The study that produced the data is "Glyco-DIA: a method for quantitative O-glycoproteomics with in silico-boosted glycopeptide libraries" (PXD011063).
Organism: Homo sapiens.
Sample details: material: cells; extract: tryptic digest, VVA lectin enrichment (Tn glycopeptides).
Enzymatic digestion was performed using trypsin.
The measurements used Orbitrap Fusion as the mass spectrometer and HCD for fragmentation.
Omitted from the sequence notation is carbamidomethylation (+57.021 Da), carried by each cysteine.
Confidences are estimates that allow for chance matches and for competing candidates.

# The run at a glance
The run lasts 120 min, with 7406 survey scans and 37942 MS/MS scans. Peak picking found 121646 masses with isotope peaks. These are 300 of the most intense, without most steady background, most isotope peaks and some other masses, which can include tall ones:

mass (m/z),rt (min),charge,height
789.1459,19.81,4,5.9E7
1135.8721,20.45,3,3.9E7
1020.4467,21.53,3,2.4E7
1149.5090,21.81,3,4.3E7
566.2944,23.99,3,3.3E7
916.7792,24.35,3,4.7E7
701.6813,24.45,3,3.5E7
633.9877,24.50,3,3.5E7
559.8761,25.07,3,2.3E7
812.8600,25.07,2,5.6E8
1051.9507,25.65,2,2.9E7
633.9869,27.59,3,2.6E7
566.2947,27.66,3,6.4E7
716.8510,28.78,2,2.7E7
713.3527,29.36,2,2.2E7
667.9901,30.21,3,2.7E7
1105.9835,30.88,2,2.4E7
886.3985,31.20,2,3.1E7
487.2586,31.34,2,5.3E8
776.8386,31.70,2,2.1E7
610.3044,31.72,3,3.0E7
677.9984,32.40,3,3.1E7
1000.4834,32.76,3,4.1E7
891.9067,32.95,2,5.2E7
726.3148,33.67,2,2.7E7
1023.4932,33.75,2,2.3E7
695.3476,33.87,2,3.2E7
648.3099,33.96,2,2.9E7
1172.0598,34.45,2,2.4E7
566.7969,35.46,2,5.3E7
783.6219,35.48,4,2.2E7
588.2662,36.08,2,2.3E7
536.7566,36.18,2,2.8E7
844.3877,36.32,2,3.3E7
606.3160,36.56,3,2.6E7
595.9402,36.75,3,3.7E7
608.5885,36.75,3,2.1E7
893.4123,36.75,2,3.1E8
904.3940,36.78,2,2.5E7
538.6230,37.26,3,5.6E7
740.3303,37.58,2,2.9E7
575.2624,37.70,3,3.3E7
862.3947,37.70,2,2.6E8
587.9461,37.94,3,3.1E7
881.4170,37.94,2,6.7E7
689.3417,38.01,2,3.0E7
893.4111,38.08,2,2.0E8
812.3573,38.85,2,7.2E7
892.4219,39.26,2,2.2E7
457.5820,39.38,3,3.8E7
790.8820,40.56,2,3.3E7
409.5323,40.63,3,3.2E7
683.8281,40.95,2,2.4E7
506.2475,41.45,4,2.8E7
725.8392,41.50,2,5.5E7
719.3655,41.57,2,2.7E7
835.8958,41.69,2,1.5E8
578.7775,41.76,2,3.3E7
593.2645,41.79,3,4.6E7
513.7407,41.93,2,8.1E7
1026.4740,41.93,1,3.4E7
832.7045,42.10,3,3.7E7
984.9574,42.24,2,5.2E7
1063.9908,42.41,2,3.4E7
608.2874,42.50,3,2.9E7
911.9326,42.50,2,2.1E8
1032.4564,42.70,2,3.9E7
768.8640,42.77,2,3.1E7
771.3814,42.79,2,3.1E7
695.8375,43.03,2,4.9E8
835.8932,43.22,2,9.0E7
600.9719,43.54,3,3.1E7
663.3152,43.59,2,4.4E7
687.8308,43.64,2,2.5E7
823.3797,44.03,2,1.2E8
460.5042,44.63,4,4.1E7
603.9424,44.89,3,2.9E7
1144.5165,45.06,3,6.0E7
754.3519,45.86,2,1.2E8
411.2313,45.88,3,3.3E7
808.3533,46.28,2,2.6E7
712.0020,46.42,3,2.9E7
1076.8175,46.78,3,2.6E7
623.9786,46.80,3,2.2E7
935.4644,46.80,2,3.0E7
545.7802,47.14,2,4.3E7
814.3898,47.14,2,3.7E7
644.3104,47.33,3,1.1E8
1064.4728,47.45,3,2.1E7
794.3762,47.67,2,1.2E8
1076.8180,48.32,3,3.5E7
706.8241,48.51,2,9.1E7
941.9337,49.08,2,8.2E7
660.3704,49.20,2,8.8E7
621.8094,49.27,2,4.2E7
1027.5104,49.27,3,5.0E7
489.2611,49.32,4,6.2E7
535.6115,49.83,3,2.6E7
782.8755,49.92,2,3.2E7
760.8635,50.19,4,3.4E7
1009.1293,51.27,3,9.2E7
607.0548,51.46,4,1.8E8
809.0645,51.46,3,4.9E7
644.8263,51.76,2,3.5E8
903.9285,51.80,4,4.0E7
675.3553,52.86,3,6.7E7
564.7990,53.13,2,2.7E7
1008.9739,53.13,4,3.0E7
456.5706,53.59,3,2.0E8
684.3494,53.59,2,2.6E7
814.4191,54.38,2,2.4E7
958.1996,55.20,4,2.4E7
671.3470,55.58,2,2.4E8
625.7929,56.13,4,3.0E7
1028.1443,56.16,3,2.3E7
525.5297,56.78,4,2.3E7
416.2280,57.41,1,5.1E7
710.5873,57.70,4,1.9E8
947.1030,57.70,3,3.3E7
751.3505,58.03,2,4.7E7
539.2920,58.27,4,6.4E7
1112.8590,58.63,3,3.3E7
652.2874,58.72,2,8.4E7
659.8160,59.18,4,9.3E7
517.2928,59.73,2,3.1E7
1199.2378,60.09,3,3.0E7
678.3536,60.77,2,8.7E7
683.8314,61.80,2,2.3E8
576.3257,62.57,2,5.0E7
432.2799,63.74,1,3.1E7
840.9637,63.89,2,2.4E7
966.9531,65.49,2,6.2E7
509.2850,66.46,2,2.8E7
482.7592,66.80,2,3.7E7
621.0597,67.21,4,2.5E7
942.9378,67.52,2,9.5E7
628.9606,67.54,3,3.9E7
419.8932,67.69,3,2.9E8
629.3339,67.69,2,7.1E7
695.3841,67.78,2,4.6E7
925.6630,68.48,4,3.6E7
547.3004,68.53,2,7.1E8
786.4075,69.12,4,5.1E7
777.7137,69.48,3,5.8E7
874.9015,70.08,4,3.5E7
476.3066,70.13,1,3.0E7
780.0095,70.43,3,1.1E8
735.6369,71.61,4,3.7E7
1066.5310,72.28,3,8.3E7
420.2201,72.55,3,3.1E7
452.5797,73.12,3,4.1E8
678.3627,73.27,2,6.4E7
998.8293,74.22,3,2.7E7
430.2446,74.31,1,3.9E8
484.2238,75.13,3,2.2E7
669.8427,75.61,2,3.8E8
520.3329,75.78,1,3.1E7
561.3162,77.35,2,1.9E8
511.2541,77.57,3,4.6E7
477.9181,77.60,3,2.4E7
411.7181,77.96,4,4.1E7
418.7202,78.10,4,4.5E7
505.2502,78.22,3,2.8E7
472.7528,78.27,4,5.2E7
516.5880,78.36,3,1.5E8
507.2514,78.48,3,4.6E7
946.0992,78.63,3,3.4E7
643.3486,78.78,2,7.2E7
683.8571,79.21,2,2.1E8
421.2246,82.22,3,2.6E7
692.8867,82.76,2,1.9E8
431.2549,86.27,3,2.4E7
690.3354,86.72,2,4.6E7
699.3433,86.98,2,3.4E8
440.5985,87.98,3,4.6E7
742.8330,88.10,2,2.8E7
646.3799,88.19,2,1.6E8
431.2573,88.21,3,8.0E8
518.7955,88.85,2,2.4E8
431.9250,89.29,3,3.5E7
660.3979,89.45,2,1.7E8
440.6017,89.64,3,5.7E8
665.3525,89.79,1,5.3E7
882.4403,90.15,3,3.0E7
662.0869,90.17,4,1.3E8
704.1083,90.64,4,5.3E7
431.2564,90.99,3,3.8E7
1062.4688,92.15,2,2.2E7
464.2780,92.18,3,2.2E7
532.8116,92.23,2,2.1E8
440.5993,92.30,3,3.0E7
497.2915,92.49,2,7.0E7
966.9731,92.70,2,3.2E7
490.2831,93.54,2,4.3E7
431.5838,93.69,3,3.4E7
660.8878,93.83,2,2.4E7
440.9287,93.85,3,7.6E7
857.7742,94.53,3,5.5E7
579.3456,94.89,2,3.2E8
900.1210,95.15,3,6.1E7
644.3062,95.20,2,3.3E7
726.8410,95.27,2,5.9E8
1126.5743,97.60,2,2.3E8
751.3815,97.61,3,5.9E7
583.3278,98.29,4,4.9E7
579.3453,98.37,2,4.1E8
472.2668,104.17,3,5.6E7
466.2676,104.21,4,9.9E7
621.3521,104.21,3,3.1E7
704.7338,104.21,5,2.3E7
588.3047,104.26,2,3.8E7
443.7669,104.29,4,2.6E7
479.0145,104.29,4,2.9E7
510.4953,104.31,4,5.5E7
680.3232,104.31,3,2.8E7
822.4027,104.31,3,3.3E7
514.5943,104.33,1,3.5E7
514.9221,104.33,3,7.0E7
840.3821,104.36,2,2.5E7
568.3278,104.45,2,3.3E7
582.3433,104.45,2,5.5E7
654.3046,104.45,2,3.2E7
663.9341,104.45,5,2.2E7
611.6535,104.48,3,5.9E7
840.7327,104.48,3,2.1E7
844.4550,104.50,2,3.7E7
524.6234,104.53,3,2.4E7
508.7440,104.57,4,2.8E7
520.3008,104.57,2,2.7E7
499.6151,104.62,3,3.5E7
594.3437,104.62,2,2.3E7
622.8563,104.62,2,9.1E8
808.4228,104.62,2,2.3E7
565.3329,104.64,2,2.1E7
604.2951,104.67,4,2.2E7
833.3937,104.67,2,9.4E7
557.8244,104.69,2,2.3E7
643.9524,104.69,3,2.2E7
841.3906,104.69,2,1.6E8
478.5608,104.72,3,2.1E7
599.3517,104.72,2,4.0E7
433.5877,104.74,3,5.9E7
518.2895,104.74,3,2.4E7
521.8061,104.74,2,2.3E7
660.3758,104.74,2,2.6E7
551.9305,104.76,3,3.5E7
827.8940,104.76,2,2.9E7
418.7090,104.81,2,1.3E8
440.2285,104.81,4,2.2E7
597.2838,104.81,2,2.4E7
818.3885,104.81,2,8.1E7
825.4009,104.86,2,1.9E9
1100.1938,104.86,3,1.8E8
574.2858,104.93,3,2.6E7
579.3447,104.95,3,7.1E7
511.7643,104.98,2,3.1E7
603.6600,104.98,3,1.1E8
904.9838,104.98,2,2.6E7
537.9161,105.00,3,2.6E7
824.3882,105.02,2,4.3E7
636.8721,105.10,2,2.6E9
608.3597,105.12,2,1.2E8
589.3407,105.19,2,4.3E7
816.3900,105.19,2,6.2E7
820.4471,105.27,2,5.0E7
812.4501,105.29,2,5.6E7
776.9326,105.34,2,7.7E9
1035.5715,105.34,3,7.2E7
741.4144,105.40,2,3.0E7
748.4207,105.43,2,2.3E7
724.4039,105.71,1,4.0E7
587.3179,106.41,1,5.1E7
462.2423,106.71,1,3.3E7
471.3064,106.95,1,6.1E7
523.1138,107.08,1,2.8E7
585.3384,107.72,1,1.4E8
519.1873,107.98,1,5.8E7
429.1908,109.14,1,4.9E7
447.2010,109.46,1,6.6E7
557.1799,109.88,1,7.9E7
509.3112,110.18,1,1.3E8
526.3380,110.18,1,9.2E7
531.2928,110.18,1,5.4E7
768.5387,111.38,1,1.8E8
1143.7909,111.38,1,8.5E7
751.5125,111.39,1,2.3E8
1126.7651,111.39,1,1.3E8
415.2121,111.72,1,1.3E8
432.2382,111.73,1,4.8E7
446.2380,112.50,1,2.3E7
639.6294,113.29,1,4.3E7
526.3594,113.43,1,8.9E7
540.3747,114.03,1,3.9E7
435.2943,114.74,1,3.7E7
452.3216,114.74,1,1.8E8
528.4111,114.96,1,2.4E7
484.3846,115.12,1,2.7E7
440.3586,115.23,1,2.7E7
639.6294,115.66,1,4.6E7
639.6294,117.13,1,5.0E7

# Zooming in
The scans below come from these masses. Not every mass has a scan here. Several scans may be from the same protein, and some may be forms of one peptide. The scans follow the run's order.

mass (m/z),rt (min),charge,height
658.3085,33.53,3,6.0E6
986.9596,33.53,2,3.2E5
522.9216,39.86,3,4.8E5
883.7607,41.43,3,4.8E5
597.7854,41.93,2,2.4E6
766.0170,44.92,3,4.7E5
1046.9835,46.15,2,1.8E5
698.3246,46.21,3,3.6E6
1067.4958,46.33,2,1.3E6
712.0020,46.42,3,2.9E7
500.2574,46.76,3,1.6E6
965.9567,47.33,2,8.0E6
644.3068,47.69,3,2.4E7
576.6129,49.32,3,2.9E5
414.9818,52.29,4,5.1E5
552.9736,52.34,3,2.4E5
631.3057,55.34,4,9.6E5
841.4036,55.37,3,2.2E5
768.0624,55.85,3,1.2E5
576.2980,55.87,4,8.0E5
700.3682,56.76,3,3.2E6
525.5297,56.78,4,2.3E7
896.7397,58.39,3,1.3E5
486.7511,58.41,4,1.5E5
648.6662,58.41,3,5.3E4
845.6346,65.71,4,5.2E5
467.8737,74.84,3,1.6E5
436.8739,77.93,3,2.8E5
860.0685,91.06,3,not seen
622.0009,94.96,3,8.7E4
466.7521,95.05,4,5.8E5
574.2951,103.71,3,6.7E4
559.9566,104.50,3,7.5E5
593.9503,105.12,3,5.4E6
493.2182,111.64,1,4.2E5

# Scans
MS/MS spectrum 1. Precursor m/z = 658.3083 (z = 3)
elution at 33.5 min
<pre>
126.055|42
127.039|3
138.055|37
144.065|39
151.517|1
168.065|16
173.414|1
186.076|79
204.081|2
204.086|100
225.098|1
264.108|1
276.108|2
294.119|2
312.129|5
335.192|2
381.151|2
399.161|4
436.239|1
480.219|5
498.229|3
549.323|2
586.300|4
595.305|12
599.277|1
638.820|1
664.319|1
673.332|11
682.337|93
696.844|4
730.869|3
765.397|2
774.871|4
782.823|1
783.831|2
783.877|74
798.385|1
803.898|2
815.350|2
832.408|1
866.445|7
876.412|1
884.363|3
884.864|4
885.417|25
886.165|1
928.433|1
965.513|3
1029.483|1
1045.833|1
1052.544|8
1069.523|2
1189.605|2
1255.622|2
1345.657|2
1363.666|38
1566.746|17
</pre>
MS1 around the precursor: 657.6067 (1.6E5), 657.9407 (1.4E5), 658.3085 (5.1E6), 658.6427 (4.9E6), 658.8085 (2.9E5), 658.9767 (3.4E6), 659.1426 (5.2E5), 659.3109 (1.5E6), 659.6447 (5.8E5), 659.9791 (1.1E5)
Annotation:
335.192,y3 +STK
436.239,y4 +T
549.323,y5 +L
765.397,y7 +TD
866.445,y8 +T
965.513,y9 +V
1052.544,y10 +S
1189.605,y11 +H
595.305,y11++
638.820,y12++ +S
312.129,b3 +SSH
399.161,b4 +S
498.229,b5 +V
599.277,b6 +T
815.350,b8 +TD
928.433,b9 +L
1029.483,b10 +T
586.300,y11-H2O++
294.119,b3-H2O
381.151,b4-H2O
480.219,b5-H2O
138.055,HexNAc fragment oxonium
144.065,HexNAc fragment oxonium
168.065,HexNAc-2H2O oxonium
186.076,HexNAc-H2O oxonium
204.086,HexNAc oxonium
682.337,Y0++
783.877,Y1++
1363.666,Y0
1566.746,Y1
225.098,SH internal
Sequence: SSHSVTTDLTSTK + O-linked sugar of composition HexNAc3 (+609.238 Da) (site open) - 0.90
Source protein: Podocalyxin (PODXL, O00592)

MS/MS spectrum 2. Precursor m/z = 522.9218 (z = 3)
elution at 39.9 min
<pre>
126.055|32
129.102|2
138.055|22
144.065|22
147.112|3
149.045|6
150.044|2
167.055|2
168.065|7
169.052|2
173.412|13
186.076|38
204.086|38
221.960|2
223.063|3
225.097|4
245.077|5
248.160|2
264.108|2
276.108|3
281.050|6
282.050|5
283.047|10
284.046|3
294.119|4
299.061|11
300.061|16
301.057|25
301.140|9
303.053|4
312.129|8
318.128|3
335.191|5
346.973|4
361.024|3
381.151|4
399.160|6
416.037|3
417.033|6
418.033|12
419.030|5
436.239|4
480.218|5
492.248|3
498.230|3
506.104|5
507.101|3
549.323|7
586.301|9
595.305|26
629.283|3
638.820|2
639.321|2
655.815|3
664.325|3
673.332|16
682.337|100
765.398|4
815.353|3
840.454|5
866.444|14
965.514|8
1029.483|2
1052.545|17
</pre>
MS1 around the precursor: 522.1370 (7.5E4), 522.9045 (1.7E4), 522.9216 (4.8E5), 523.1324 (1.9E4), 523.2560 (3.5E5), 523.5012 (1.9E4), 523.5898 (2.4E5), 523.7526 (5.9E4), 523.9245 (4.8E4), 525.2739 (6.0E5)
Annotation:
147.112,y1 +K
248.160,y2 +T
335.191,y3 +S
436.239,y4 +T
549.323,y5 +L
765.398,y7 +TD
866.444,y8 +T
965.514,y9 +V
1052.545,y10 +S
595.305,y11++ +H
638.820,y12++ +S
312.129,b3 +SSH
399.160,b4 +S
498.230,b5 +V
815.353,b8 +TTD
1029.483,b10 +LT
129.102,y1-H2O
586.301,y11-H2O++
294.119,b3-H2O
381.151,b4-H2O
480.218,b5-H2O
138.055,HexNAc fragment oxonium
144.065,HexNAc fragment oxonium
168.065,HexNAc-2H2O oxonium
186.076,HexNAc-H2O oxonium
204.086,HexNAc oxonium
682.337,Y0++
225.097,SH internal
318.128,TTD internal
639.321,y12++ iso1
Sequence: SSHSVTTDLTSTK, carrying O-linked sugar of composition HexNAc1 (+203.079 Da) at an undetermined site - 0.90
Source protein: Podocalyxin (PODXL, O00592)

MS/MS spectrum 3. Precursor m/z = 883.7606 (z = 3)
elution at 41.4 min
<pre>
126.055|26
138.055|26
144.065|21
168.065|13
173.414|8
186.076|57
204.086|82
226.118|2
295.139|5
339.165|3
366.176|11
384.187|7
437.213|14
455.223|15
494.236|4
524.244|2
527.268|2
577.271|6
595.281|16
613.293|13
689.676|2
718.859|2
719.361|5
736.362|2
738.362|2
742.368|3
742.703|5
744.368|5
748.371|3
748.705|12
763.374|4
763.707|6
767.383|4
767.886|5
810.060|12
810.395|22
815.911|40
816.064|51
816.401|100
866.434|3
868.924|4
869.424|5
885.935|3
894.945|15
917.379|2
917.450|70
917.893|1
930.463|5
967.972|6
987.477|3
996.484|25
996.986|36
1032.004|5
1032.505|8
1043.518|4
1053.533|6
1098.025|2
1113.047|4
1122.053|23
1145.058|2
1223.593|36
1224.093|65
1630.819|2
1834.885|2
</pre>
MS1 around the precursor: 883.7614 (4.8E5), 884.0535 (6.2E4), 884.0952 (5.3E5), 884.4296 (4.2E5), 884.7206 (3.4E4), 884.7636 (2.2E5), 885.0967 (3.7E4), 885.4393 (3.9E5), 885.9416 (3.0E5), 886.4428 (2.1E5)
Annotation:
1053.533,y9
527.268,y9++
718.859,y13++
767.383,y14++ +P
1630.819,y15 +P
815.911,y15++
866.434,y16++ +T
894.945,y17++ +G
930.463,y18++ +A
384.187,b5
455.223,b6 +A
613.293,b8 +GT
1032.505,b12
885.935,y17-H2O++
295.139,b4-H2O
437.213,b6-H2O
494.236,b7-H2O
595.281,b8-H2O
869.424,b19-H2O++
138.055,HexNAc fragment oxonium
144.065,HexNAc fragment oxonium
168.065,HexNAc-2H2O oxonium
186.076,HexNAc-H2O oxonium
204.086,HexNAc oxonium
816.064,Y1+++
1122.053,Y0++
1223.593,Y1++
226.118,PQ internal
767.886,y14++ iso1
816.401,Y1+++ iso1
1224.093,Y1++ iso1
Sequence: ASGPAAGTPPPQSAPPKENPSER with O-linked sugar of composition HexNAc2 (+406.159 Da); the site is not settled - 0.90
Source protein: Fibroblast growth factor-binding protein 3 (FGFBP3, Q8TAT2)

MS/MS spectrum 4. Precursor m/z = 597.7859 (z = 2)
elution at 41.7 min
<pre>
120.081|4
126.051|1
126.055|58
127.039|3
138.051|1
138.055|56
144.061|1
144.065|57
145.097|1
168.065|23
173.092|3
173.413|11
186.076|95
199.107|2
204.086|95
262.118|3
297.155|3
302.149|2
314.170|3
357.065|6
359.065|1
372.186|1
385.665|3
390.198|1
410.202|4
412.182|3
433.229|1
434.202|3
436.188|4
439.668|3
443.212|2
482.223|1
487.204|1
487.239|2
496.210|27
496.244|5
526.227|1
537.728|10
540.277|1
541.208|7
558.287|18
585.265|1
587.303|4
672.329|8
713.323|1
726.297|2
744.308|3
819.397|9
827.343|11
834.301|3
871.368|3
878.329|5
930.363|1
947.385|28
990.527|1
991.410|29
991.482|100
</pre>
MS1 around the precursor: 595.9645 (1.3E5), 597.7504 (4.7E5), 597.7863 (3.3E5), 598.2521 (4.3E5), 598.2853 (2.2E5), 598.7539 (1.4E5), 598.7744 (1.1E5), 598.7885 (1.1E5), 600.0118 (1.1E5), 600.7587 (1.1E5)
Annotation:
390.198,y3 +QDK
558.287,y5 +PA
672.329,y6 +N
819.397,y7 +F
410.202,y7++
173.092,b2 +AT
434.202,b4 +FN
372.186,y3-H2O
540.277,y5-H2O
302.149,b3-H2O
585.265,b6-NH3
713.323,b7-NH3
145.097,a2
138.055,HexNAc fragment oxonium
144.065,HexNAc fragment oxonium
168.065,HexNAc-2H2O oxonium
186.076,HexNAc-H2O oxonium
204.086,HexNAc oxonium
496.244,Y0++
991.482,Y0
262.118,FN internal
297.155,PAQ internal
412.182,PAQD internal
120.081,immonium F
Sequence: AT[+203.0794]FNPAQDK - 0.90
Source protein: Podocalyxin (PODXL, O00592)

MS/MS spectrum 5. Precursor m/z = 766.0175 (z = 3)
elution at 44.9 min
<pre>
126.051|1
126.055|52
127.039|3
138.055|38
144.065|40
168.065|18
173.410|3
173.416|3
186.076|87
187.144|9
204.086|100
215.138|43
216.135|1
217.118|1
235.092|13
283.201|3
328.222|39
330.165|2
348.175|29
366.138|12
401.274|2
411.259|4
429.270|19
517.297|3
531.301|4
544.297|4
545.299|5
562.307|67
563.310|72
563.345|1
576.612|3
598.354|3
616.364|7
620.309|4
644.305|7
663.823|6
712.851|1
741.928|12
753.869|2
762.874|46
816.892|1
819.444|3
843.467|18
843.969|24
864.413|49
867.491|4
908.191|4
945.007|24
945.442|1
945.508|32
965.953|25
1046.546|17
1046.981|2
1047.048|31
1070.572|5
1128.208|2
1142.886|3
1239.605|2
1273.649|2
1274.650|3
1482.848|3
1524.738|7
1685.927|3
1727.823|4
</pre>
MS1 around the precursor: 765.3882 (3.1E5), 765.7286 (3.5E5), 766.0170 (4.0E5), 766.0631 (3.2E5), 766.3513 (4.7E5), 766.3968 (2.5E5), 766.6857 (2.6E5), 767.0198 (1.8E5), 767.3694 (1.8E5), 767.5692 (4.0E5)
Annotation: no ion series assigned
Sequence: no peptide assigned

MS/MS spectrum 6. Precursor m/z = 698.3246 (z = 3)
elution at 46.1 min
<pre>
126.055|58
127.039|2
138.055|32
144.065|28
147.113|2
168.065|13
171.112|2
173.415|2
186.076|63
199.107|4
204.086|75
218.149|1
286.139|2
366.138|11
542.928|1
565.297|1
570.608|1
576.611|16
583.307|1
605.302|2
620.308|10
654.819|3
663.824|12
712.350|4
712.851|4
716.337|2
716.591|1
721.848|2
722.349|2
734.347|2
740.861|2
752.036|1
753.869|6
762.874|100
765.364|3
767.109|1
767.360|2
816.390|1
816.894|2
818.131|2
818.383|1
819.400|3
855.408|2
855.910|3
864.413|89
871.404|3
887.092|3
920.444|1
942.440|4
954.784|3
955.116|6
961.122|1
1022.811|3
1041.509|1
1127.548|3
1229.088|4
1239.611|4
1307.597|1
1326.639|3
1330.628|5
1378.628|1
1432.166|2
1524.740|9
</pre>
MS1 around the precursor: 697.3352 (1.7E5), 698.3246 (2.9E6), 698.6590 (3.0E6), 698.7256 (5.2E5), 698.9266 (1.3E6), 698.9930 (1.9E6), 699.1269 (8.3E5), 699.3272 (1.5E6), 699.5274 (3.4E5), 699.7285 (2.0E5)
Annotation:
147.113,y1 +K
218.149,y2 +A
605.302,y5 +SNW
734.347,y6 +E
871.404,y7 +H
942.440,y8 +A
1041.509,y9 +V
1239.611,y11 +PT
620.308,y11++
1326.639,y12 +S
663.824,y12++
712.350,y13++ +P
199.107,b2 +TP
286.139,b3 +S
583.307,b6 +PTV
920.444,b9 +AHE
1307.597,b12 +SNW
1378.628,b13 +A
716.337,y6-H2O
654.819,y12-H2O++
565.297,b6-H2O
171.112,a2
138.055,HexNAc fragment oxonium
144.065,HexNAc fragment oxonium
168.065,HexNAc-2H2O oxonium
186.076,HexNAc-H2O oxonium
204.086,HexNAc oxonium
366.138,HexHexNAc oxonium
576.611,Y1+++
762.874,Y0++
864.413,Y1++
1524.740,Y0
712.851,y13++ iso1
Sequence: TPSPTVAHESNWAK and O-linked sugar of composition HexNAc2Hex1 (+568.212 Da), position not fixed by the fragments - 0.90
Source protein: Podocalyxin (PODXL, O00592)

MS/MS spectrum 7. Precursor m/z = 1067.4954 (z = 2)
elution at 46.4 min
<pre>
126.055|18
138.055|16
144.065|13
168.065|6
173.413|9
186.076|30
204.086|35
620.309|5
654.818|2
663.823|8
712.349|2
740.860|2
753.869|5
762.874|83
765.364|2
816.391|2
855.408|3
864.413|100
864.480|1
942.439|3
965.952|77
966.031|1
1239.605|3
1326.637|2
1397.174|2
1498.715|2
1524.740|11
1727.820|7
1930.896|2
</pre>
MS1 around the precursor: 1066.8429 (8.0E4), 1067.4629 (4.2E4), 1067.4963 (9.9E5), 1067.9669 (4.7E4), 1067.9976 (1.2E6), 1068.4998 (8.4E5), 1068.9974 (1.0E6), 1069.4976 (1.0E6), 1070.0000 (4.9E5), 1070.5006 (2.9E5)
Annotation: no ion series assigned
Sequence: unknown

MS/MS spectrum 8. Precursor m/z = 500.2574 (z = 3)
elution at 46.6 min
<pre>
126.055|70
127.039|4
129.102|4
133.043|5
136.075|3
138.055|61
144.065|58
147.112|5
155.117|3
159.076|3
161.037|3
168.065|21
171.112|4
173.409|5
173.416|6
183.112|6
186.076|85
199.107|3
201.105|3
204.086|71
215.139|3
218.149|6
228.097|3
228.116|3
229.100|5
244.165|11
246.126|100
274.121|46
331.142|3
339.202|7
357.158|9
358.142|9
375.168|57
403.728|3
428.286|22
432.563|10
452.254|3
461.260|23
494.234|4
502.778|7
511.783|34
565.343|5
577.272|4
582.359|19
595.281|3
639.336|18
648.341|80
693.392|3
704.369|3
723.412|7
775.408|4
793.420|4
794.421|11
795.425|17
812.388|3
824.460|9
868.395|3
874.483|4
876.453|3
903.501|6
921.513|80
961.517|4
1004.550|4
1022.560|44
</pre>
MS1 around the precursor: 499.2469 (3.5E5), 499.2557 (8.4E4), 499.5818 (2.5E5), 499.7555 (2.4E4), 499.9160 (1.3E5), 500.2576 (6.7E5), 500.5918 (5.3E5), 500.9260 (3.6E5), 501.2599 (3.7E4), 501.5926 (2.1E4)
Annotation:
147.112,y1 +K
218.149,y2 +A
428.286,y4 +PL
565.343,y5 +H
723.412,y7 +GT
824.460,y8 +T
921.513,y9 +P
461.260,y9++
1022.560,y10 +T
511.783,y10++
274.121,b2 +CI
375.168,b3 +T
868.395,b8
129.102,y1-H2O
403.728,y8-H2O++
903.501,y9-H2O
452.254,y9-H2O++
1004.550,y10-H2O
502.778,y10-H2O++
357.158,b3-H2O
133.043,a1
246.126,a2
138.055,HexNAc fragment oxonium
144.065,HexNAc fragment oxonium
168.065,HexNAc-2H2O oxonium
186.076,HexNAc-H2O oxonium
204.086,HexNAc oxonium
432.563,Y0+++
648.341,Y0++
159.076,TG internal
171.112,TP-CO internal
199.107,TP internal
215.139,IT internal
494.234,PTGTH internal
Sequence: CITPTGTHPLAK and O-linked sugar of composition HexNAc1 (+203.079 Da), position not fixed by the fragments - 0.90
Source protein: Progranulin (GRN, P28799)

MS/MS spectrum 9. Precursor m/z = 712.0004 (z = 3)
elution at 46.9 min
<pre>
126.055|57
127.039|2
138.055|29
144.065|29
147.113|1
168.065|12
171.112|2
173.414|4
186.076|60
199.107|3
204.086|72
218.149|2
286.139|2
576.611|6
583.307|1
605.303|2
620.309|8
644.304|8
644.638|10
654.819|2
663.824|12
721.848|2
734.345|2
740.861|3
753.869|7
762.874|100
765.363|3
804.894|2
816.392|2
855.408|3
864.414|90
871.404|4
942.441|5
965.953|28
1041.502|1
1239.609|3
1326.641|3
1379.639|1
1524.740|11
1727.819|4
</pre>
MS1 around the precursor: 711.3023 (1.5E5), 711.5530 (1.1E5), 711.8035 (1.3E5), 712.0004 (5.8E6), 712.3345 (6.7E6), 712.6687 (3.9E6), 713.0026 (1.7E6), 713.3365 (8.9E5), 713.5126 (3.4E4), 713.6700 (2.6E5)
Annotation:
147.113,y1 +K
218.149,y2 +A
605.303,y5 +SNW
734.345,y6 +E
871.404,y7 +H
942.441,y8 +A
1041.502,y9 +V
1239.609,y11 +PT
620.309,y11++
1326.641,y12 +S
663.824,y12++
199.107,b2 +TP
286.139,b3 +S
583.307,b6 +PTV
654.819,y12-H2O++
171.112,a2
138.055,HexNAc fragment oxonium
144.065,HexNAc fragment oxonium
168.065,HexNAc-2H2O oxonium
186.076,HexNAc-H2O oxonium
204.086,HexNAc oxonium
576.611,Y1+++
762.874,Y0++
864.414,Y1++
1524.740,Y0
1727.819,Y1
Sequence: TPSPTVAHESNWAK with O-linked sugar of composition HexNAc3 (+609.238 Da) (unlocalised) - 0.90
Source protein: Podocalyxin (PODXL, O00592)

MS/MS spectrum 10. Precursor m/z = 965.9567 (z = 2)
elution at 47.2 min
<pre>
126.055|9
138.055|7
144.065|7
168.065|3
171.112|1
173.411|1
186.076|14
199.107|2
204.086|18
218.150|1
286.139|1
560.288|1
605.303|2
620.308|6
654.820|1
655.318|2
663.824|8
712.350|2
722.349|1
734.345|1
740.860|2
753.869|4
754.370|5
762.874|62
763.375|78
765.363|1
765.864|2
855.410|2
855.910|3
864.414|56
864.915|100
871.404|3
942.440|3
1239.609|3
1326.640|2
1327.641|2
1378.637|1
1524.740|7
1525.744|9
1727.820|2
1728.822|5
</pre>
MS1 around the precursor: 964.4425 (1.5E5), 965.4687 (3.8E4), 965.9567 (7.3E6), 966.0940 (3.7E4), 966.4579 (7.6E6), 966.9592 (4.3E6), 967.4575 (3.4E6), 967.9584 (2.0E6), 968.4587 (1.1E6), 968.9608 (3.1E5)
Annotation:
218.150,y2 +AK
605.303,y5 +SNW
734.345,y6 +E
871.404,y7 +H
942.440,y8 +A
1239.609,y11 +PTV
620.308,y11++
1326.640,y12 +S
663.824,y12++
712.350,y13++ +P
199.107,b2 +TP
286.139,b3 +S
1378.637,b13
654.820,y12-H2O++
171.112,a2
138.055,HexNAc fragment oxonium
144.065,HexNAc fragment oxonium
168.065,HexNAc-2H2O oxonium
186.076,HexNAc-H2O oxonium
204.086,HexNAc oxonium
762.874,Y0++
864.414,Y1++
1524.740,Y0
1727.820,Y1
655.318,y12-H2O++ iso1
763.375,Y0++ iso1
864.915,Y1++ iso1
1327.641,y12 iso1
1525.744,Y0 iso1
1728.822,Y1 iso1
Sequence: TPSPTVAHESNWAK + O-linked sugar of composition HexNAc2 (+406.159 Da) (site open) - 0.90
Source protein: Podocalyxin (PODXL, O00592)

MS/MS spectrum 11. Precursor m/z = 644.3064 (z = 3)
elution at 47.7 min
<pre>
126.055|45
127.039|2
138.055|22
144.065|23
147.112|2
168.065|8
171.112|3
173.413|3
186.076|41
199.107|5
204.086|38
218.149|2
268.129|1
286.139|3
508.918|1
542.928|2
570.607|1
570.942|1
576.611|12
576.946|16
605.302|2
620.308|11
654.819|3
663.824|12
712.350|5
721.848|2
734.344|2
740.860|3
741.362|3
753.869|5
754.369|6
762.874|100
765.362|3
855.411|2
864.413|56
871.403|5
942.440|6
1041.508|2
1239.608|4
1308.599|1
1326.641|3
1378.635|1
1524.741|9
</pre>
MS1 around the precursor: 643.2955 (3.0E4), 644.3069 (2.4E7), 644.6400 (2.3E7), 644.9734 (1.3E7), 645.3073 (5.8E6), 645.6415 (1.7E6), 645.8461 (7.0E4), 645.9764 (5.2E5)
Annotation:
147.112,y1 +K
218.149,y2 +A
605.302,y5 +SNW
734.344,y6 +E
871.403,y7 +H
942.440,y8 +A
1041.508,y9 +V
1239.608,y11 +PT
620.308,y11++
1326.641,y12 +S
663.824,y12++
712.350,y13++ +P
199.107,b2 +TP
286.139,b3 +S
1378.635,b13
654.819,y12-H2O++
268.129,b3-H2O
171.112,a2
138.055,HexNAc fragment oxonium
144.065,HexNAc fragment oxonium
168.065,HexNAc-2H2O oxonium
186.076,HexNAc-H2O oxonium
204.086,HexNAc oxonium
508.918,Y0+++
576.611,Y1+++
762.874,Y0++
864.413,Y1++
1524.741,Y0
576.946,Y1+++ iso1
Sequence: TPSPTVAHESNWAK plus O-linked sugar of composition HexNAc2 (+406.159 Da), site not determined - 0.90
Source protein: Podocalyxin (PODXL, O00592)

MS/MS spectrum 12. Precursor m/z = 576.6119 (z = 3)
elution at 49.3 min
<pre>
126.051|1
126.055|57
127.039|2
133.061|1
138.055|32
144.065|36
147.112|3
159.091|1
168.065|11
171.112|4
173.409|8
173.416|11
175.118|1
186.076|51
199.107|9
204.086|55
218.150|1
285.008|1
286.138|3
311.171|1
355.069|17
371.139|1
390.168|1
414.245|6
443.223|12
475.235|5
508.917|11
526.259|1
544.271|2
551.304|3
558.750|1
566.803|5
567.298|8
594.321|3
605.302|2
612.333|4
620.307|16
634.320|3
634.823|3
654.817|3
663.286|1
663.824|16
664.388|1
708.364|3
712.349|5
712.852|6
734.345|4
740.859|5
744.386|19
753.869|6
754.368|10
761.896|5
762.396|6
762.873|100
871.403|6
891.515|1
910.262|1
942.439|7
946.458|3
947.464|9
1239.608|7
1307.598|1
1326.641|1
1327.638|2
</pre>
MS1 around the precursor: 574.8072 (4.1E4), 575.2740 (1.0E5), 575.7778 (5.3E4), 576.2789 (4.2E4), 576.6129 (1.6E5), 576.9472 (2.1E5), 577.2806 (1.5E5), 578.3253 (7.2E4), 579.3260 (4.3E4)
Annotation:
147.112,y1 +K
218.150,y2 +A
605.302,y5 +SNW
734.345,y6 +E
871.403,y7 +H
942.439,y8 +A
1239.608,y11 +PTV
620.307,y11++
1326.641,y12 +S
663.824,y12++
712.349,y13++ +P
475.235,y13+++
199.107,b2 +TP
286.138,b3 +S
1307.598,b12
654.817,y12-H2O++
171.112,a2
138.055,HexNAc fragment oxonium
144.065,HexNAc fragment oxonium
168.065,HexNAc-2H2O oxonium
186.076,HexNAc-H2O oxonium
204.086,HexNAc oxonium
508.917,Y0+++
762.873,Y0++
159.091,immonium W
712.852,y13++ iso1
1327.638,y12 iso1
Sequence: TPSPTVAHESNWAK, carrying O-linked sugar of composition HexNAc1 (+203.079 Da) at an undetermined site - 0.90
Source protein: Podocalyxin (PODXL, O00592)

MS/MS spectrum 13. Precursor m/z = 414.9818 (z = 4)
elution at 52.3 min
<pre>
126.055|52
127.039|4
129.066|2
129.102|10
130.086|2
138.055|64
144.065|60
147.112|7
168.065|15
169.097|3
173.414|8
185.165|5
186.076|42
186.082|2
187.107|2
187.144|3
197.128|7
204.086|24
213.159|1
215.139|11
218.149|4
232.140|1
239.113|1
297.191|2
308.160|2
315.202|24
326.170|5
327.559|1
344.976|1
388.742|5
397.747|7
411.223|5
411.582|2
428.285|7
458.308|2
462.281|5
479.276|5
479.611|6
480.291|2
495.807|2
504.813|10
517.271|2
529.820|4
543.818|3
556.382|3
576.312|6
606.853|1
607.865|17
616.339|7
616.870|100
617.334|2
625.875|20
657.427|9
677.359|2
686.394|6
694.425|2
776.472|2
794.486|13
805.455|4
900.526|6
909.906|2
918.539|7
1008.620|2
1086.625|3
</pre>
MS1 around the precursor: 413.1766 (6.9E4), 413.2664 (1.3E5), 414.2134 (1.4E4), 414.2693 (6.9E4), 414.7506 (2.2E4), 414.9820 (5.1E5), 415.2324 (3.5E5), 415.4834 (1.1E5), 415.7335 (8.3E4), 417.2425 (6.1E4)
Annotation:
147.112,y1 +K
218.149,y2 +A
315.202,y3 +P
428.285,y4 +L
556.382,y5 +K
657.427,y6 +T
794.486,y7 +H
397.747,y7++
1008.620,y9 +TI
504.813,y9++
129.102,y1-H2O
130.086,y1-NH3
297.191,y3-H2O
776.472,y7-H2O
388.742,y7-H2O++
495.807,y9-H2O++
326.170,b3-H2O
576.312,b5-H2O
677.359,b6-H2O
805.455,b7-H2O
918.539,b8-H2O
1086.625,b10-H2O
543.818,b10-H2O++
215.139,a2
138.055,HexNAc fragment oxonium
144.065,HexNAc fragment oxonium
168.065,HexNAc-2H2O oxonium
186.076,HexNAc-H2O oxonium
204.086,HexNAc oxonium
625.875,Y0++
169.097,PA internal
239.113,HT internal
480.291,IHTK internal
Sequence: EITIHTKLPAK with O-linked sugar of composition HexNAc2 (+406.159 Da) (unlocalised) - 0.90
Source protein: Podocalyxin (PODXL, O00592)

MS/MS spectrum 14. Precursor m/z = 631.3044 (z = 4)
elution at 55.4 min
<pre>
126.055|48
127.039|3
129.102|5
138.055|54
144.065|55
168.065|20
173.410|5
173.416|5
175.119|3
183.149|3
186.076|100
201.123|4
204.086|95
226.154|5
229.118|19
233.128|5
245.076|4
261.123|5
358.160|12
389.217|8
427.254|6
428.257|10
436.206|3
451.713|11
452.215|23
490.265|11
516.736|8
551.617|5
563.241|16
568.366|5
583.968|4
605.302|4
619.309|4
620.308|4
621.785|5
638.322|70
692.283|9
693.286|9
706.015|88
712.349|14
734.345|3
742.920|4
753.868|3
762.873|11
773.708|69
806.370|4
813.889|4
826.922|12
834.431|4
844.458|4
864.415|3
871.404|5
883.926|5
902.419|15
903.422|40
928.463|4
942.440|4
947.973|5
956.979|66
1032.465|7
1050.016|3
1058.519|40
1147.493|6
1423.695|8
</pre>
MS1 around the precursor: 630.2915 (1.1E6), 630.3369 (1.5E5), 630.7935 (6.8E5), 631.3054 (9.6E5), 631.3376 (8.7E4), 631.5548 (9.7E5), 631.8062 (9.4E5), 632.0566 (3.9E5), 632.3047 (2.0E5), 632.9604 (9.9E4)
Annotation:
605.302,y5
734.345,y6 +E
871.404,y7 +H
436.206,y7++
942.440,y8 +A
620.308,y11++ +PTV
1423.695,y13 +PS
712.349,y13++
762.873,y14++ +T
826.922,y15++ +K
551.617,y15+++
583.968,y16+++ +P
261.123,b2 +YP
389.217,b3 +K
490.265,b4 +T
883.926,b16++
129.102,y1-H2O
201.123,y2-NH3
753.868,y14-H2O++
233.128,a2
138.055,HexNAc fragment oxonium
144.065,HexNAc fragment oxonium
168.065,HexNAc-2H2O oxonium
186.076,HexNAc-H2O oxonium
204.086,HexNAc oxonium
638.322,Y0+++
706.015,Y1+++
956.979,Y0++
1058.519,Y1++
226.154,PK internal
Sequence: YPKTPSPTVAHESNWAK and O-linked sugar of composition HexNAc3 (+609.238 Da), position not fixed by the fragments - 0.90
Source protein: Podocalyxin (PODXL, O00592)

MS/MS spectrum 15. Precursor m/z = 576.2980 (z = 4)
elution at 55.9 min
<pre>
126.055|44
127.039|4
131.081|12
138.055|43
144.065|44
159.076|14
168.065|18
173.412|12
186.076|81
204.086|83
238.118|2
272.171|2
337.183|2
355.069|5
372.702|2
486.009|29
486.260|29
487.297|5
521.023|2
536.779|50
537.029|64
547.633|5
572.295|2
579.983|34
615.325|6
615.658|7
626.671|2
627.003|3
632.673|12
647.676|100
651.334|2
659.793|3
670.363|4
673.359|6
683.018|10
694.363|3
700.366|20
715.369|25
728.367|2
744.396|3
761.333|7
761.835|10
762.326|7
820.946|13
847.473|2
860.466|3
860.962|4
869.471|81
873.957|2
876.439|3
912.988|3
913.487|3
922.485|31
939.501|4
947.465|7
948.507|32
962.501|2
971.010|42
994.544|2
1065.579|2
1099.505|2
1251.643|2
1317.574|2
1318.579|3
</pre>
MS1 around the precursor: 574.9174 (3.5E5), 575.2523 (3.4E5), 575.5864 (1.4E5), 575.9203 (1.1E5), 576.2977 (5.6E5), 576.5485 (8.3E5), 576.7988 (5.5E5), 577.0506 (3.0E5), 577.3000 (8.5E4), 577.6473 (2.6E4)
Annotation:
272.171,y2 +PR
487.297,y4 +SK
673.359,y6 +GE
337.183,y6++
744.396,y7 +A
372.702,y7++
820.946,y16++
547.633,y16+++
869.471,y17++ +P
579.983,y17+++
912.988,y18++ +S
159.076,b2 +AS
860.962,y17-NH3++
238.118,b3-H2O
860.466,b9-NH3
131.081,a2
138.055,HexNAc fragment oxonium
144.065,HexNAc fragment oxonium
168.065,HexNAc-2H2O oxonium
186.076,HexNAc-H2O oxonium
204.086,HexNAc oxonium
632.673,Y0+++
700.366,Y1+++
913.487,y18++ iso1
Sequence: ASPPARPTVAGFAGESKPR, carrying O-linked sugar of composition HexNAc2 (+406.159 Da) at an undetermined site - 0.90
Source protein: Fibroblast growth factor-binding protein 3 (FGFBP3, Q8TAT2)

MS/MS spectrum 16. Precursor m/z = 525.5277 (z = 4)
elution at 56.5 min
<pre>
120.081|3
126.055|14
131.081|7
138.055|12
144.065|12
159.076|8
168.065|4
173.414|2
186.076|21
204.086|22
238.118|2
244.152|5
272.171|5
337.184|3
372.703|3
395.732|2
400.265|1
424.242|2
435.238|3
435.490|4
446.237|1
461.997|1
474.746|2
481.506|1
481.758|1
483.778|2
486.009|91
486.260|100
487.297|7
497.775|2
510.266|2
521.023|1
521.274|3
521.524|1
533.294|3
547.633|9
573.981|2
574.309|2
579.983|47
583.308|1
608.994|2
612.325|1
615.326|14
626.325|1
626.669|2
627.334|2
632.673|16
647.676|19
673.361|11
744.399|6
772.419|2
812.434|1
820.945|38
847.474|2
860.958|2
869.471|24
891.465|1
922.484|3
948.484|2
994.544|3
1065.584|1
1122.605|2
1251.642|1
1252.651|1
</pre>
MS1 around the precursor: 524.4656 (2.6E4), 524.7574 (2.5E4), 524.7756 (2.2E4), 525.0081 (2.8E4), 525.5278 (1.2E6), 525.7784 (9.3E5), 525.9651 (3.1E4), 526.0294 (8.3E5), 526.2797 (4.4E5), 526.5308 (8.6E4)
Annotation:
272.171,y2 +PR
400.265,y3 +K
487.297,y4 +S
244.152,y4++
673.361,y6 +GE
337.184,y6++
744.399,y7 +A
372.703,y7++
891.465,y8 +F
446.237,y8++
948.484,y9 +G
474.746,y9++
510.266,y10++ +A
772.419,y15++
820.945,y16++ +P
547.633,y16+++
869.471,y17++ +P
579.983,y17+++
435.238,y17++++
608.994,y18+++ +S
159.076,b2 +AS
612.325,b13++
812.434,y16-NH3++
860.958,y17-NH3++
238.118,b3-H2O
131.081,a2
138.055,HexNAc fragment oxonium
144.065,HexNAc fragment oxonium
168.065,HexNAc-2H2O oxonium
186.076,HexNAc-H2O oxonium
204.086,HexNAc oxonium
632.673,Y0+++
120.081,immonium F
435.490,y17++++ iso1
Sequence: ASPPARPTVAGFAGESKPR with O-linked sugar of composition HexNAc1 (+203.079 Da); the site is not settled - 0.90
Source protein: Fibroblast growth factor-binding protein 3 (FGFBP3, Q8TAT2)

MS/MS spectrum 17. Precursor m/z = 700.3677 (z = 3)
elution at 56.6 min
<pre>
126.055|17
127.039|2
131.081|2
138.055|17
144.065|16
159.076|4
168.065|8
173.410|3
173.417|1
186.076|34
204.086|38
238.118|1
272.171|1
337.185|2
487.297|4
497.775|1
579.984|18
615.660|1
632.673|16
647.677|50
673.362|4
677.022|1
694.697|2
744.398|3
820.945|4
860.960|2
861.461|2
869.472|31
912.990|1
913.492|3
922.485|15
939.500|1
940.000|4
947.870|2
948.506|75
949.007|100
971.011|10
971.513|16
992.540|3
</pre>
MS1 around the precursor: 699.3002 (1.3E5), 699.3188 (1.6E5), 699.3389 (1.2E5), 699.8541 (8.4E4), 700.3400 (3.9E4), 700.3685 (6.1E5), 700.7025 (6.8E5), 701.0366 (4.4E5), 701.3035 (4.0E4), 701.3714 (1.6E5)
Annotation:
272.171,y2 +PR
487.297,y4 +SK
673.362,y6 +GE
337.185,y6++
744.398,y7 +A
820.945,y16++
869.472,y17++ +P
579.984,y17+++
912.990,y18++ +S
159.076,b2 +AS
860.960,y17-NH3++
238.118,b3-H2O
131.081,a2
138.055,HexNAc fragment oxonium
144.065,HexNAc fragment oxonium
168.065,HexNAc-2H2O oxonium
186.076,HexNAc-H2O oxonium
204.086,HexNAc oxonium
632.673,Y0+++
861.461,y17-NH3++ iso1
Sequence: ASPPARPTVAGFAGESKPR + O-linked sugar of composition HexNAc1 (+203.079 Da) (site open) - 0.90
Source protein: Fibroblast growth factor-binding protein 3 (FGFBP3, Q8TAT2)

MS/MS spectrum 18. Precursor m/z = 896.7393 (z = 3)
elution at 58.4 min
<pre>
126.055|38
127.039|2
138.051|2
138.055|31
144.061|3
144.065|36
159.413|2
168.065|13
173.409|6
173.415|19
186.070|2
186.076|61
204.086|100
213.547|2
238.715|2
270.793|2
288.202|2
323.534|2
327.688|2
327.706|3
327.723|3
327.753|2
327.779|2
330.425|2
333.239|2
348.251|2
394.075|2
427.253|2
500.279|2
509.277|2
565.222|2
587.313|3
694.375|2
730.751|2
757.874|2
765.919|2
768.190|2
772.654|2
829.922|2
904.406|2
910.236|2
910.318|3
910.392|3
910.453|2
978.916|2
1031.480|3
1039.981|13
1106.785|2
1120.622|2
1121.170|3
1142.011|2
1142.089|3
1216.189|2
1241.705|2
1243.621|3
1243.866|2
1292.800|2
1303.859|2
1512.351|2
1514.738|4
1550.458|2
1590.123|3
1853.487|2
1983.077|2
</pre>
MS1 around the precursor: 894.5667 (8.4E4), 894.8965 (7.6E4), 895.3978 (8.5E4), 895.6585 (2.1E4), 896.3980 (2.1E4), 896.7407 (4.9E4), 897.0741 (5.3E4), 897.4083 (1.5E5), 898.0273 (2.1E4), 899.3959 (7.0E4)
Annotation: no ion series assigned
Sequence: unidentified

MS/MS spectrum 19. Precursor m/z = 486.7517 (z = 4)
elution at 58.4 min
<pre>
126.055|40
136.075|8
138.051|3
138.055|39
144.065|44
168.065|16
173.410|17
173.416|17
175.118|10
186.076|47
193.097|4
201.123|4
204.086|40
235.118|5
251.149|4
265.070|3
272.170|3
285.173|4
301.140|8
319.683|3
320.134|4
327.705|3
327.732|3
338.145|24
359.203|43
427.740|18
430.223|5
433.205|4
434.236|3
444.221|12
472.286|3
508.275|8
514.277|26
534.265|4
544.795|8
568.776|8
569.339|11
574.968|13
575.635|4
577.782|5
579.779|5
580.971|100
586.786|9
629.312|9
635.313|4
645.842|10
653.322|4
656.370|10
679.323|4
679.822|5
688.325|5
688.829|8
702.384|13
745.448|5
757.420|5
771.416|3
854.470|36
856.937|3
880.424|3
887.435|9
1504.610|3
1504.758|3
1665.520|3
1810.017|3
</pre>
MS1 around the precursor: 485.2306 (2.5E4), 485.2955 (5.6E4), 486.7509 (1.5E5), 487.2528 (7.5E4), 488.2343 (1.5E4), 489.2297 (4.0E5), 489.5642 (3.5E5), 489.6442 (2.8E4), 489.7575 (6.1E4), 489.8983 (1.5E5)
Annotation:
175.118,y1 +R
272.170,y2 +P
359.203,y3 +S
472.286,y4 +L
569.339,y5 +P
285.173,y5++
656.370,y6 +S
757.420,y7 +T
854.470,y8 +P
427.740,y8++
544.795,y10++ +PH
645.842,y12++ +TT
702.384,y13++ +L
514.277,y14+++ +H
338.145,b3 +AEH
653.322,b6 +LTT
887.435,b8 +PH
444.221,b8++
586.786,b11++ +PTS
635.313,b12++ +P
319.683,y6-H2O++
320.134,b3-H2O
534.265,b5-H2O
577.782,b11-H2O++
138.055,HexNAc fragment oxonium
144.065,HexNAc fragment oxonium
168.065,HexNAc-2H2O oxonium
186.076,HexNAc-H2O oxonium
204.086,HexNAc oxonium
580.971,Y0+++
201.123,LS internal
235.118,PH internal
251.149,HL internal
Sequence: AEHLTTPHPTSPLSPR, carrying O-linked sugar of composition HexNAc1 (+203.079 Da) at an undetermined site - 0.90
Source protein: Podocalyxin (PODXL, O00592)

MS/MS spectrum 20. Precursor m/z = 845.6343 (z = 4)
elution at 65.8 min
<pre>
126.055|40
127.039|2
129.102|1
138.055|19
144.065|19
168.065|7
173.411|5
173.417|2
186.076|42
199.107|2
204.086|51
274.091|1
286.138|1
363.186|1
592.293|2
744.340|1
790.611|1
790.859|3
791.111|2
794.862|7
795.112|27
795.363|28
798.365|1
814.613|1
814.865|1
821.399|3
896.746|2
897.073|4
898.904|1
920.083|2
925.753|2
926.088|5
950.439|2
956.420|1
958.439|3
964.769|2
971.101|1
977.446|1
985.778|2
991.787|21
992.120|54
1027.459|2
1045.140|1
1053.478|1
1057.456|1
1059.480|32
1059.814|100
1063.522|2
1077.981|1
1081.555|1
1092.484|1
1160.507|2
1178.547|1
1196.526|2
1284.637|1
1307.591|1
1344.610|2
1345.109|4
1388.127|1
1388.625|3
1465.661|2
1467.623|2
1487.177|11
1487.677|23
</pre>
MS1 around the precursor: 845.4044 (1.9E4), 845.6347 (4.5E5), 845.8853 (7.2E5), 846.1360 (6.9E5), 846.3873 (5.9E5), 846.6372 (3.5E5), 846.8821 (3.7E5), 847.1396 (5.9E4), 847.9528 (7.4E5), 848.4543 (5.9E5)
Annotation:
363.186,y3 +SEK
592.293,y5 +TQ
821.399,y7 +TQ
950.439,y8 +E
1063.522,y9 +L
1178.547,y10 +D
1467.623,y12 +CE
798.365,y13++ +K
1027.459,y17++
1160.507,y19++ +HE
1344.610,y23++
896.746,y23+++
1388.127,y24++ +S
925.753,y24+++
199.107,b2 +TP
286.138,b3 +S
1307.591,b12
129.102,y1-H2O
138.055,HexNAc fragment oxonium
144.065,HexNAc fragment oxonium
168.065,HexNAc-2H2O oxonium
186.076,HexNAc-H2O oxonium
204.086,HexNAc oxonium
794.862,Y1++++
991.787,Y0+++
1059.480,Y1+++
1487.177,Y0++
897.073,y23+++ iso1
926.088,y24+++ iso1
992.120,Y0+++ iso1
1059.814,Y1+++ iso1
1345.109,y23++ iso1
1388.625,y24++ iso1
1487.677,Y0++ iso1
Sequence: TPSPTVAHESNWAKCEDLETQTQSEK with O-linked sugar of composition HexNAc2 (+406.159 Da) (unlocalised) - 0.90
Source protein: Podocalyxin (PODXL, O00592)

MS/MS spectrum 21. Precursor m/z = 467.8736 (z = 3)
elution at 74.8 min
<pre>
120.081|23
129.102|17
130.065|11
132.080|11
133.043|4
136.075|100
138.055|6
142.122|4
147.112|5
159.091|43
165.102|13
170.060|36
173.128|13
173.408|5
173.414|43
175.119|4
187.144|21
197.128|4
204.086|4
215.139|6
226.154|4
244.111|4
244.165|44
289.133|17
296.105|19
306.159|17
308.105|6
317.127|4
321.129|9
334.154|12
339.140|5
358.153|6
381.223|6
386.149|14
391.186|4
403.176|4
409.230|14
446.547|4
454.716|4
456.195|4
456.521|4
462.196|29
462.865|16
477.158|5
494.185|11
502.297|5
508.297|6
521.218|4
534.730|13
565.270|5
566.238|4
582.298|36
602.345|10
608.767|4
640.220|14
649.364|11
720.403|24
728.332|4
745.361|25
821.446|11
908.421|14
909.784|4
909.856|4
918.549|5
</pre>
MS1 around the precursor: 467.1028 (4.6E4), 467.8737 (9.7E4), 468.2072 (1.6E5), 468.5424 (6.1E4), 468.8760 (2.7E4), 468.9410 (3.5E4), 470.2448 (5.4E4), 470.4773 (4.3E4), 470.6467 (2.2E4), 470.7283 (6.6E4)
Annotation:
147.112,y1 +K
244.165,y2 +P
381.223,y3 +H
582.298,y5 +NS
745.361,y6 +Y
908.421,y7 +Y
454.716,y7++
534.730,y8++ +C
334.154,b2 +WF
494.185,b3 +C
129.102,y1-H2O
226.154,y2-H2O
565.270,y5-NH3
728.332,y6-NH3
306.159,a2
462.196,p-NH3+++
308.105,FC internal
321.129,NSH-H2O internal
339.140,NSH internal
120.081,immonium F
133.043,immonium C(cam)
136.075,immonium Y
159.091,immonium W
Sequence: WFCYYNSHPK - 0.99
Source protein: MORC family CW-type zinc finger protein 4 (MORC4, Q8TE76)

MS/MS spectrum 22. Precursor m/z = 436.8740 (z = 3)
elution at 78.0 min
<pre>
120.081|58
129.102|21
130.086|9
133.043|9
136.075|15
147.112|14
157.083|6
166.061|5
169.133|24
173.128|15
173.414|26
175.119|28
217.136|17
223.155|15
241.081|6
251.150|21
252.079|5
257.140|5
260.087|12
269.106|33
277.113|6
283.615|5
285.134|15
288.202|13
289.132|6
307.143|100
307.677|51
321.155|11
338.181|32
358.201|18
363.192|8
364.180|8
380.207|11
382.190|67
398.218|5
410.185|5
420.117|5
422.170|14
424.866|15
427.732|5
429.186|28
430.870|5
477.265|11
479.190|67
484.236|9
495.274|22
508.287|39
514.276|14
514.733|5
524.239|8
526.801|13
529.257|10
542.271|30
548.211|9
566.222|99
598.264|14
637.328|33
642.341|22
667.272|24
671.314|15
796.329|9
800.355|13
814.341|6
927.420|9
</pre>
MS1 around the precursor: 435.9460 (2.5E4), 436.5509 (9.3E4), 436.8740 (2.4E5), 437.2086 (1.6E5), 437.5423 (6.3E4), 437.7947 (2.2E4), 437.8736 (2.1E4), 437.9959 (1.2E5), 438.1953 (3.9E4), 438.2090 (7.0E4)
Annotation:
147.112,y1 +K
307.143,y2 +C
422.170,y3 +D
479.190,y4 +G
566.222,y5 +S
283.615,y5++
667.272,y6 +T
814.341,y7 +F
927.420,y8 +L
598.264,y10++ +MH
382.190,b3 +LMH
495.274,b4 +L
642.341,b5 +F
129.102,y1-H2O
130.086,y1-NH3
289.132,y2-H2O
548.211,y5-H2O
796.329,y7-H2O
364.180,b3-H2O
477.265,b4-H2O
363.192,b6-H2O++
217.136,a2
430.870,p-H2O+++
223.155,HL-CO internal
251.150,HL internal
260.087,SGD internal
269.106,MH internal
398.218,HLF internal
420.117,SGDC internal
529.257,MHLF internal
120.081,immonium F
133.043,immonium C(cam)
Sequence: LMHLFTSGDCK - 0.99
Source protein: Gem-associated protein 6 (GEMIN6, Q8WXD5)

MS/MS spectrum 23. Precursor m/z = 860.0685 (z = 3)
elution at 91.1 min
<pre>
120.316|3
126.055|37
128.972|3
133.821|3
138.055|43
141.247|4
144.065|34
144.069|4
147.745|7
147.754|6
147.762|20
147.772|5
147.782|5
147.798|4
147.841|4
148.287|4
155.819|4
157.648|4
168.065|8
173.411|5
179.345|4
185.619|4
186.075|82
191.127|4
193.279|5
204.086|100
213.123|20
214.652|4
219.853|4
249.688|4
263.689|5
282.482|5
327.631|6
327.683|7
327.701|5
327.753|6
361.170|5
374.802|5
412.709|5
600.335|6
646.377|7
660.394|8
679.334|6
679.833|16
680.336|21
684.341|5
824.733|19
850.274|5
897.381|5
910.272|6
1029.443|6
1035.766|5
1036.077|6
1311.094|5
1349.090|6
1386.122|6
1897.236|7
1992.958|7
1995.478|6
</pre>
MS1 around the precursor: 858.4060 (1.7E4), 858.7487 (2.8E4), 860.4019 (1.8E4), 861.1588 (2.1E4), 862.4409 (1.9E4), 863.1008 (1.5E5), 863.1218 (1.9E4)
Annotation: no ion series assigned
Sequence: unidentified

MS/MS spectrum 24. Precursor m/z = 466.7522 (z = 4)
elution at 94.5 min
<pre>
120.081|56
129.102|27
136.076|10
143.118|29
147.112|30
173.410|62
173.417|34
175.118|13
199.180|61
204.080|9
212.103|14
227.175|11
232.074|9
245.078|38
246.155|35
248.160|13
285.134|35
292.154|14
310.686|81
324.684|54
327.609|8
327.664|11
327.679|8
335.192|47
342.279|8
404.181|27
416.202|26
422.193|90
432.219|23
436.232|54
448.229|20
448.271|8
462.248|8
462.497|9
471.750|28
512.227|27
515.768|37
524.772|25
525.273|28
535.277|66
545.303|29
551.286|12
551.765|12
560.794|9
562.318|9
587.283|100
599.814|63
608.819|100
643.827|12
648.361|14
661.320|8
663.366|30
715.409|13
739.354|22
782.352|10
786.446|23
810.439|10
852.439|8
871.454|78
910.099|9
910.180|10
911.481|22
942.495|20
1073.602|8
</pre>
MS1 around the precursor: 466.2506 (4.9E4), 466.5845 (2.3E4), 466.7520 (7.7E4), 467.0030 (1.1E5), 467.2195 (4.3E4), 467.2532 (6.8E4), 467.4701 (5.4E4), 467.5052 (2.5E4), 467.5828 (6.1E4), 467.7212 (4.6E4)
Annotation:
147.112,y1 +K
248.160,y2 +T
335.192,y3 +S
448.271,y4 +I
562.318,y5 +N
663.366,y6 +T
810.439,y7 +F
911.481,y8 +T
524.772,y9++ +H
608.819,y11++ +PA
285.134,b2 +FH
422.193,b3 +H
535.277,b4 +L
648.361,b5 +I
324.684,b5++
129.102,y1-H2O
515.768,y9-H2O++
551.286,y10-H2O++
599.814,y11-H2O++
404.181,b3-H2O
462.248,p-H2O++++
462.497,p-NH3++++
199.180,LI-CO internal
227.175,LI internal
120.081,immonium F
525.273,y9++ iso1
Sequence: FHHLIPAHTFTNISTK - 0.99
Source protein: Endonuclease/exonuclease/phosphatase family domain-containing protein 1 (EEPD1, Q7L9B9)

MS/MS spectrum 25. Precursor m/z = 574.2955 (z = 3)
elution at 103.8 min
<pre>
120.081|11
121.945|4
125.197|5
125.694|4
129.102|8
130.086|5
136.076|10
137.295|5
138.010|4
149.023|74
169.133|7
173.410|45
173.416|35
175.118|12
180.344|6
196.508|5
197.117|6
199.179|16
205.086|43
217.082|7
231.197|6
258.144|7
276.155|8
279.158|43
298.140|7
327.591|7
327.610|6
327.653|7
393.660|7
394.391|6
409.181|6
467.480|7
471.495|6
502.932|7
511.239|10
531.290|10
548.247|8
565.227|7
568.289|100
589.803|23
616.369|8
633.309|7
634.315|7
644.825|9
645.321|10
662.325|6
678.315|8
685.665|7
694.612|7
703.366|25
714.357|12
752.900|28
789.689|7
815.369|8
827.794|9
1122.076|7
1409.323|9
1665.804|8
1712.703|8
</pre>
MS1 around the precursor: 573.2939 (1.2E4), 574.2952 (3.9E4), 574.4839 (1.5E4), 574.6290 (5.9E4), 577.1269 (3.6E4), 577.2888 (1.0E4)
Annotation:
276.155,y2 +EK
565.227,y4 +CE
678.315,y5 +L
815.369,y6 +H
589.803,y9++ +HLI
703.366,y11++ +VQ
752.900,y12++ +V
217.082,b2 +ES
129.102,y1-H2O
130.086,y1-NH3
258.144,y2-H2O
644.825,y10-H2O++
645.321,y10-NH3++
298.140,b3-H2O
662.325,b6-H2O
714.357,b12-H2O++
568.289,p-H2O+++
Sequence: ESVVQHLIHLCEEK - 0.99
Source protein: Centromere protein N (CENPN, Q96H22)

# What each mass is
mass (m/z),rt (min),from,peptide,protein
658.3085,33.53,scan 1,"SSHSVTTDLTSTK and O-linked sugar of composition HexNAc3 (+609.238 Da), position not fixed by the fragments",PODXL
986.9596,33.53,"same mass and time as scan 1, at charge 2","SSHSVTTDLTSTK and O-linked sugar of composition HexNAc3 (+609.238 Da), position not fixed by the fragments",PODXL
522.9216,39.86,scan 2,SSHSVTTDLTSTK with O-linked sugar of composition HexNAc1 (+203.079 Da) (unlocalised),PODXL
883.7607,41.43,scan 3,ASGPAAGTPPPQSAPPKENPSER with O-linked sugar of composition HexNAc2 (+406.159 Da) (unlocalised),FGFBP3
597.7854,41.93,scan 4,AT[+203.0794]FNPAQDK,PODXL
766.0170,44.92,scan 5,unknown,-
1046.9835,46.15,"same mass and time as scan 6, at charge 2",TPSPTVAHESNWAK + O-linked sugar of composition HexNAc2Hex1 (+568.212 Da) (site open),PODXL
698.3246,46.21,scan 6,"TPSPTVAHESNWAK, carrying O-linked sugar of composition HexNAc2Hex1 (+568.212 Da) at an undetermined site",PODXL
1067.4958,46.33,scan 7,unknown,-
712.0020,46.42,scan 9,TPSPTVAHESNWAK + O-linked sugar of composition HexNAc3 (+609.238 Da) (site open),PODXL
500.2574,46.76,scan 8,CITPTGTHPLAK with O-linked sugar of composition HexNAc1 (+203.079 Da) (unlocalised),GRN
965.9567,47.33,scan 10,TPSPTVAHESNWAK with O-linked sugar of composition HexNAc2 (+406.159 Da); the site is not settled,PODXL
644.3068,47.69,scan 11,"TPSPTVAHESNWAK and O-linked sugar of composition HexNAc2 (+406.159 Da), position not fixed by the fragments",PODXL
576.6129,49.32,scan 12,"TPSPTVAHESNWAK, carrying O-linked sugar of composition HexNAc1 (+203.079 Da) at an undetermined site",PODXL
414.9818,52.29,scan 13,EITIHTKLPAK + O-linked sugar of composition HexNAc2 (+406.159 Da) (site open),PODXL
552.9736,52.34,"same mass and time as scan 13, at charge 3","EITIHTKLPAK, carrying O-linked sugar of composition HexNAc2 (+406.159 Da) at an undetermined site",PODXL
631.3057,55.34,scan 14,"YPKTPSPTVAHESNWAK, carrying O-linked sugar of composition HexNAc3 (+609.238 Da) at an undetermined site",PODXL
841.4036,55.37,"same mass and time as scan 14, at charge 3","YPKTPSPTVAHESNWAK, carrying O-linked sugar of composition HexNAc3 (+609.238 Da) at an undetermined site",PODXL
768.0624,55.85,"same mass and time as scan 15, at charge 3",ASPPARPTVAGFAGESKPR with O-linked sugar of composition HexNAc2 (+406.159 Da); the site is not settled,FGFBP3
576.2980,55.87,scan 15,"ASPPARPTVAGFAGESKPR and O-linked sugar of composition HexNAc2 (+406.159 Da), position not fixed by the fragments",FGFBP3
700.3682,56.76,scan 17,ASPPARPTVAGFAGESKPR + O-linked sugar of composition HexNAc1 (+203.079 Da) (site open),FGFBP3
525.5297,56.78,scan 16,ASPPARPTVAGFAGESKPR with O-linked sugar of composition HexNAc1 (+203.079 Da); the site is not settled,FGFBP3
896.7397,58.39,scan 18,unknown,-
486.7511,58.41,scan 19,AEHLTTPHPTSPLSPR + O-linked sugar of composition HexNAc1 (+203.079 Da) (site open),PODXL
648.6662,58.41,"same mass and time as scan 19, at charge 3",AEHLTTPHPTSPLSPR with O-linked sugar of composition HexNAc1 (+203.079 Da) (unlocalised),PODXL
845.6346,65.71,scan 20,"TPSPTVAHESNWAKCEDLETQTQSEK and O-linked sugar of composition HexNAc2 (+406.159 Da), position not fixed by the fragments",PODXL
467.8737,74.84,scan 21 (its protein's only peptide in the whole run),WFCYYNSHPK,MORC4 (rests on one peptide)
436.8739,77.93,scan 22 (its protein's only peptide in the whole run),LMHLFTSGDCK,GEMIN6 (rests on one peptide)
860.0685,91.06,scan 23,unknown,-
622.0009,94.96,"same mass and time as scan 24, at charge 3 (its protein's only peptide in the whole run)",FHHLIPAHTFTNISTK,EEPD1 (rests on one peptide)
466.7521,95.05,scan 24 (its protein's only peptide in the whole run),FHHLIPAHTFTNISTK,EEPD1 (rests on one peptide)
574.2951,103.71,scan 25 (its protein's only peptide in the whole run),ESVVQHLIHLCEEK,CENPN (rests on one peptide)
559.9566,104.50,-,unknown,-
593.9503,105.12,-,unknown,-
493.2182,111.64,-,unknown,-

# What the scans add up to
- Scans 1, 2, 4, 6, 9, 10, 11, 12, 13, 14, 19 and 20: 7 peptides of Podocalyxin (PODXL, O00592). These scans cover residues 162-190, 327-355, 386-394 and 412-422 of its 558 residues.
- Scans 3, 15, 16 and 17: 2 peptides of Fibroblast growth factor-binding protein 3 (FGFBP3, Q8TAT2). These scans cover residues 151-169 and 180-202 of its 258 residues.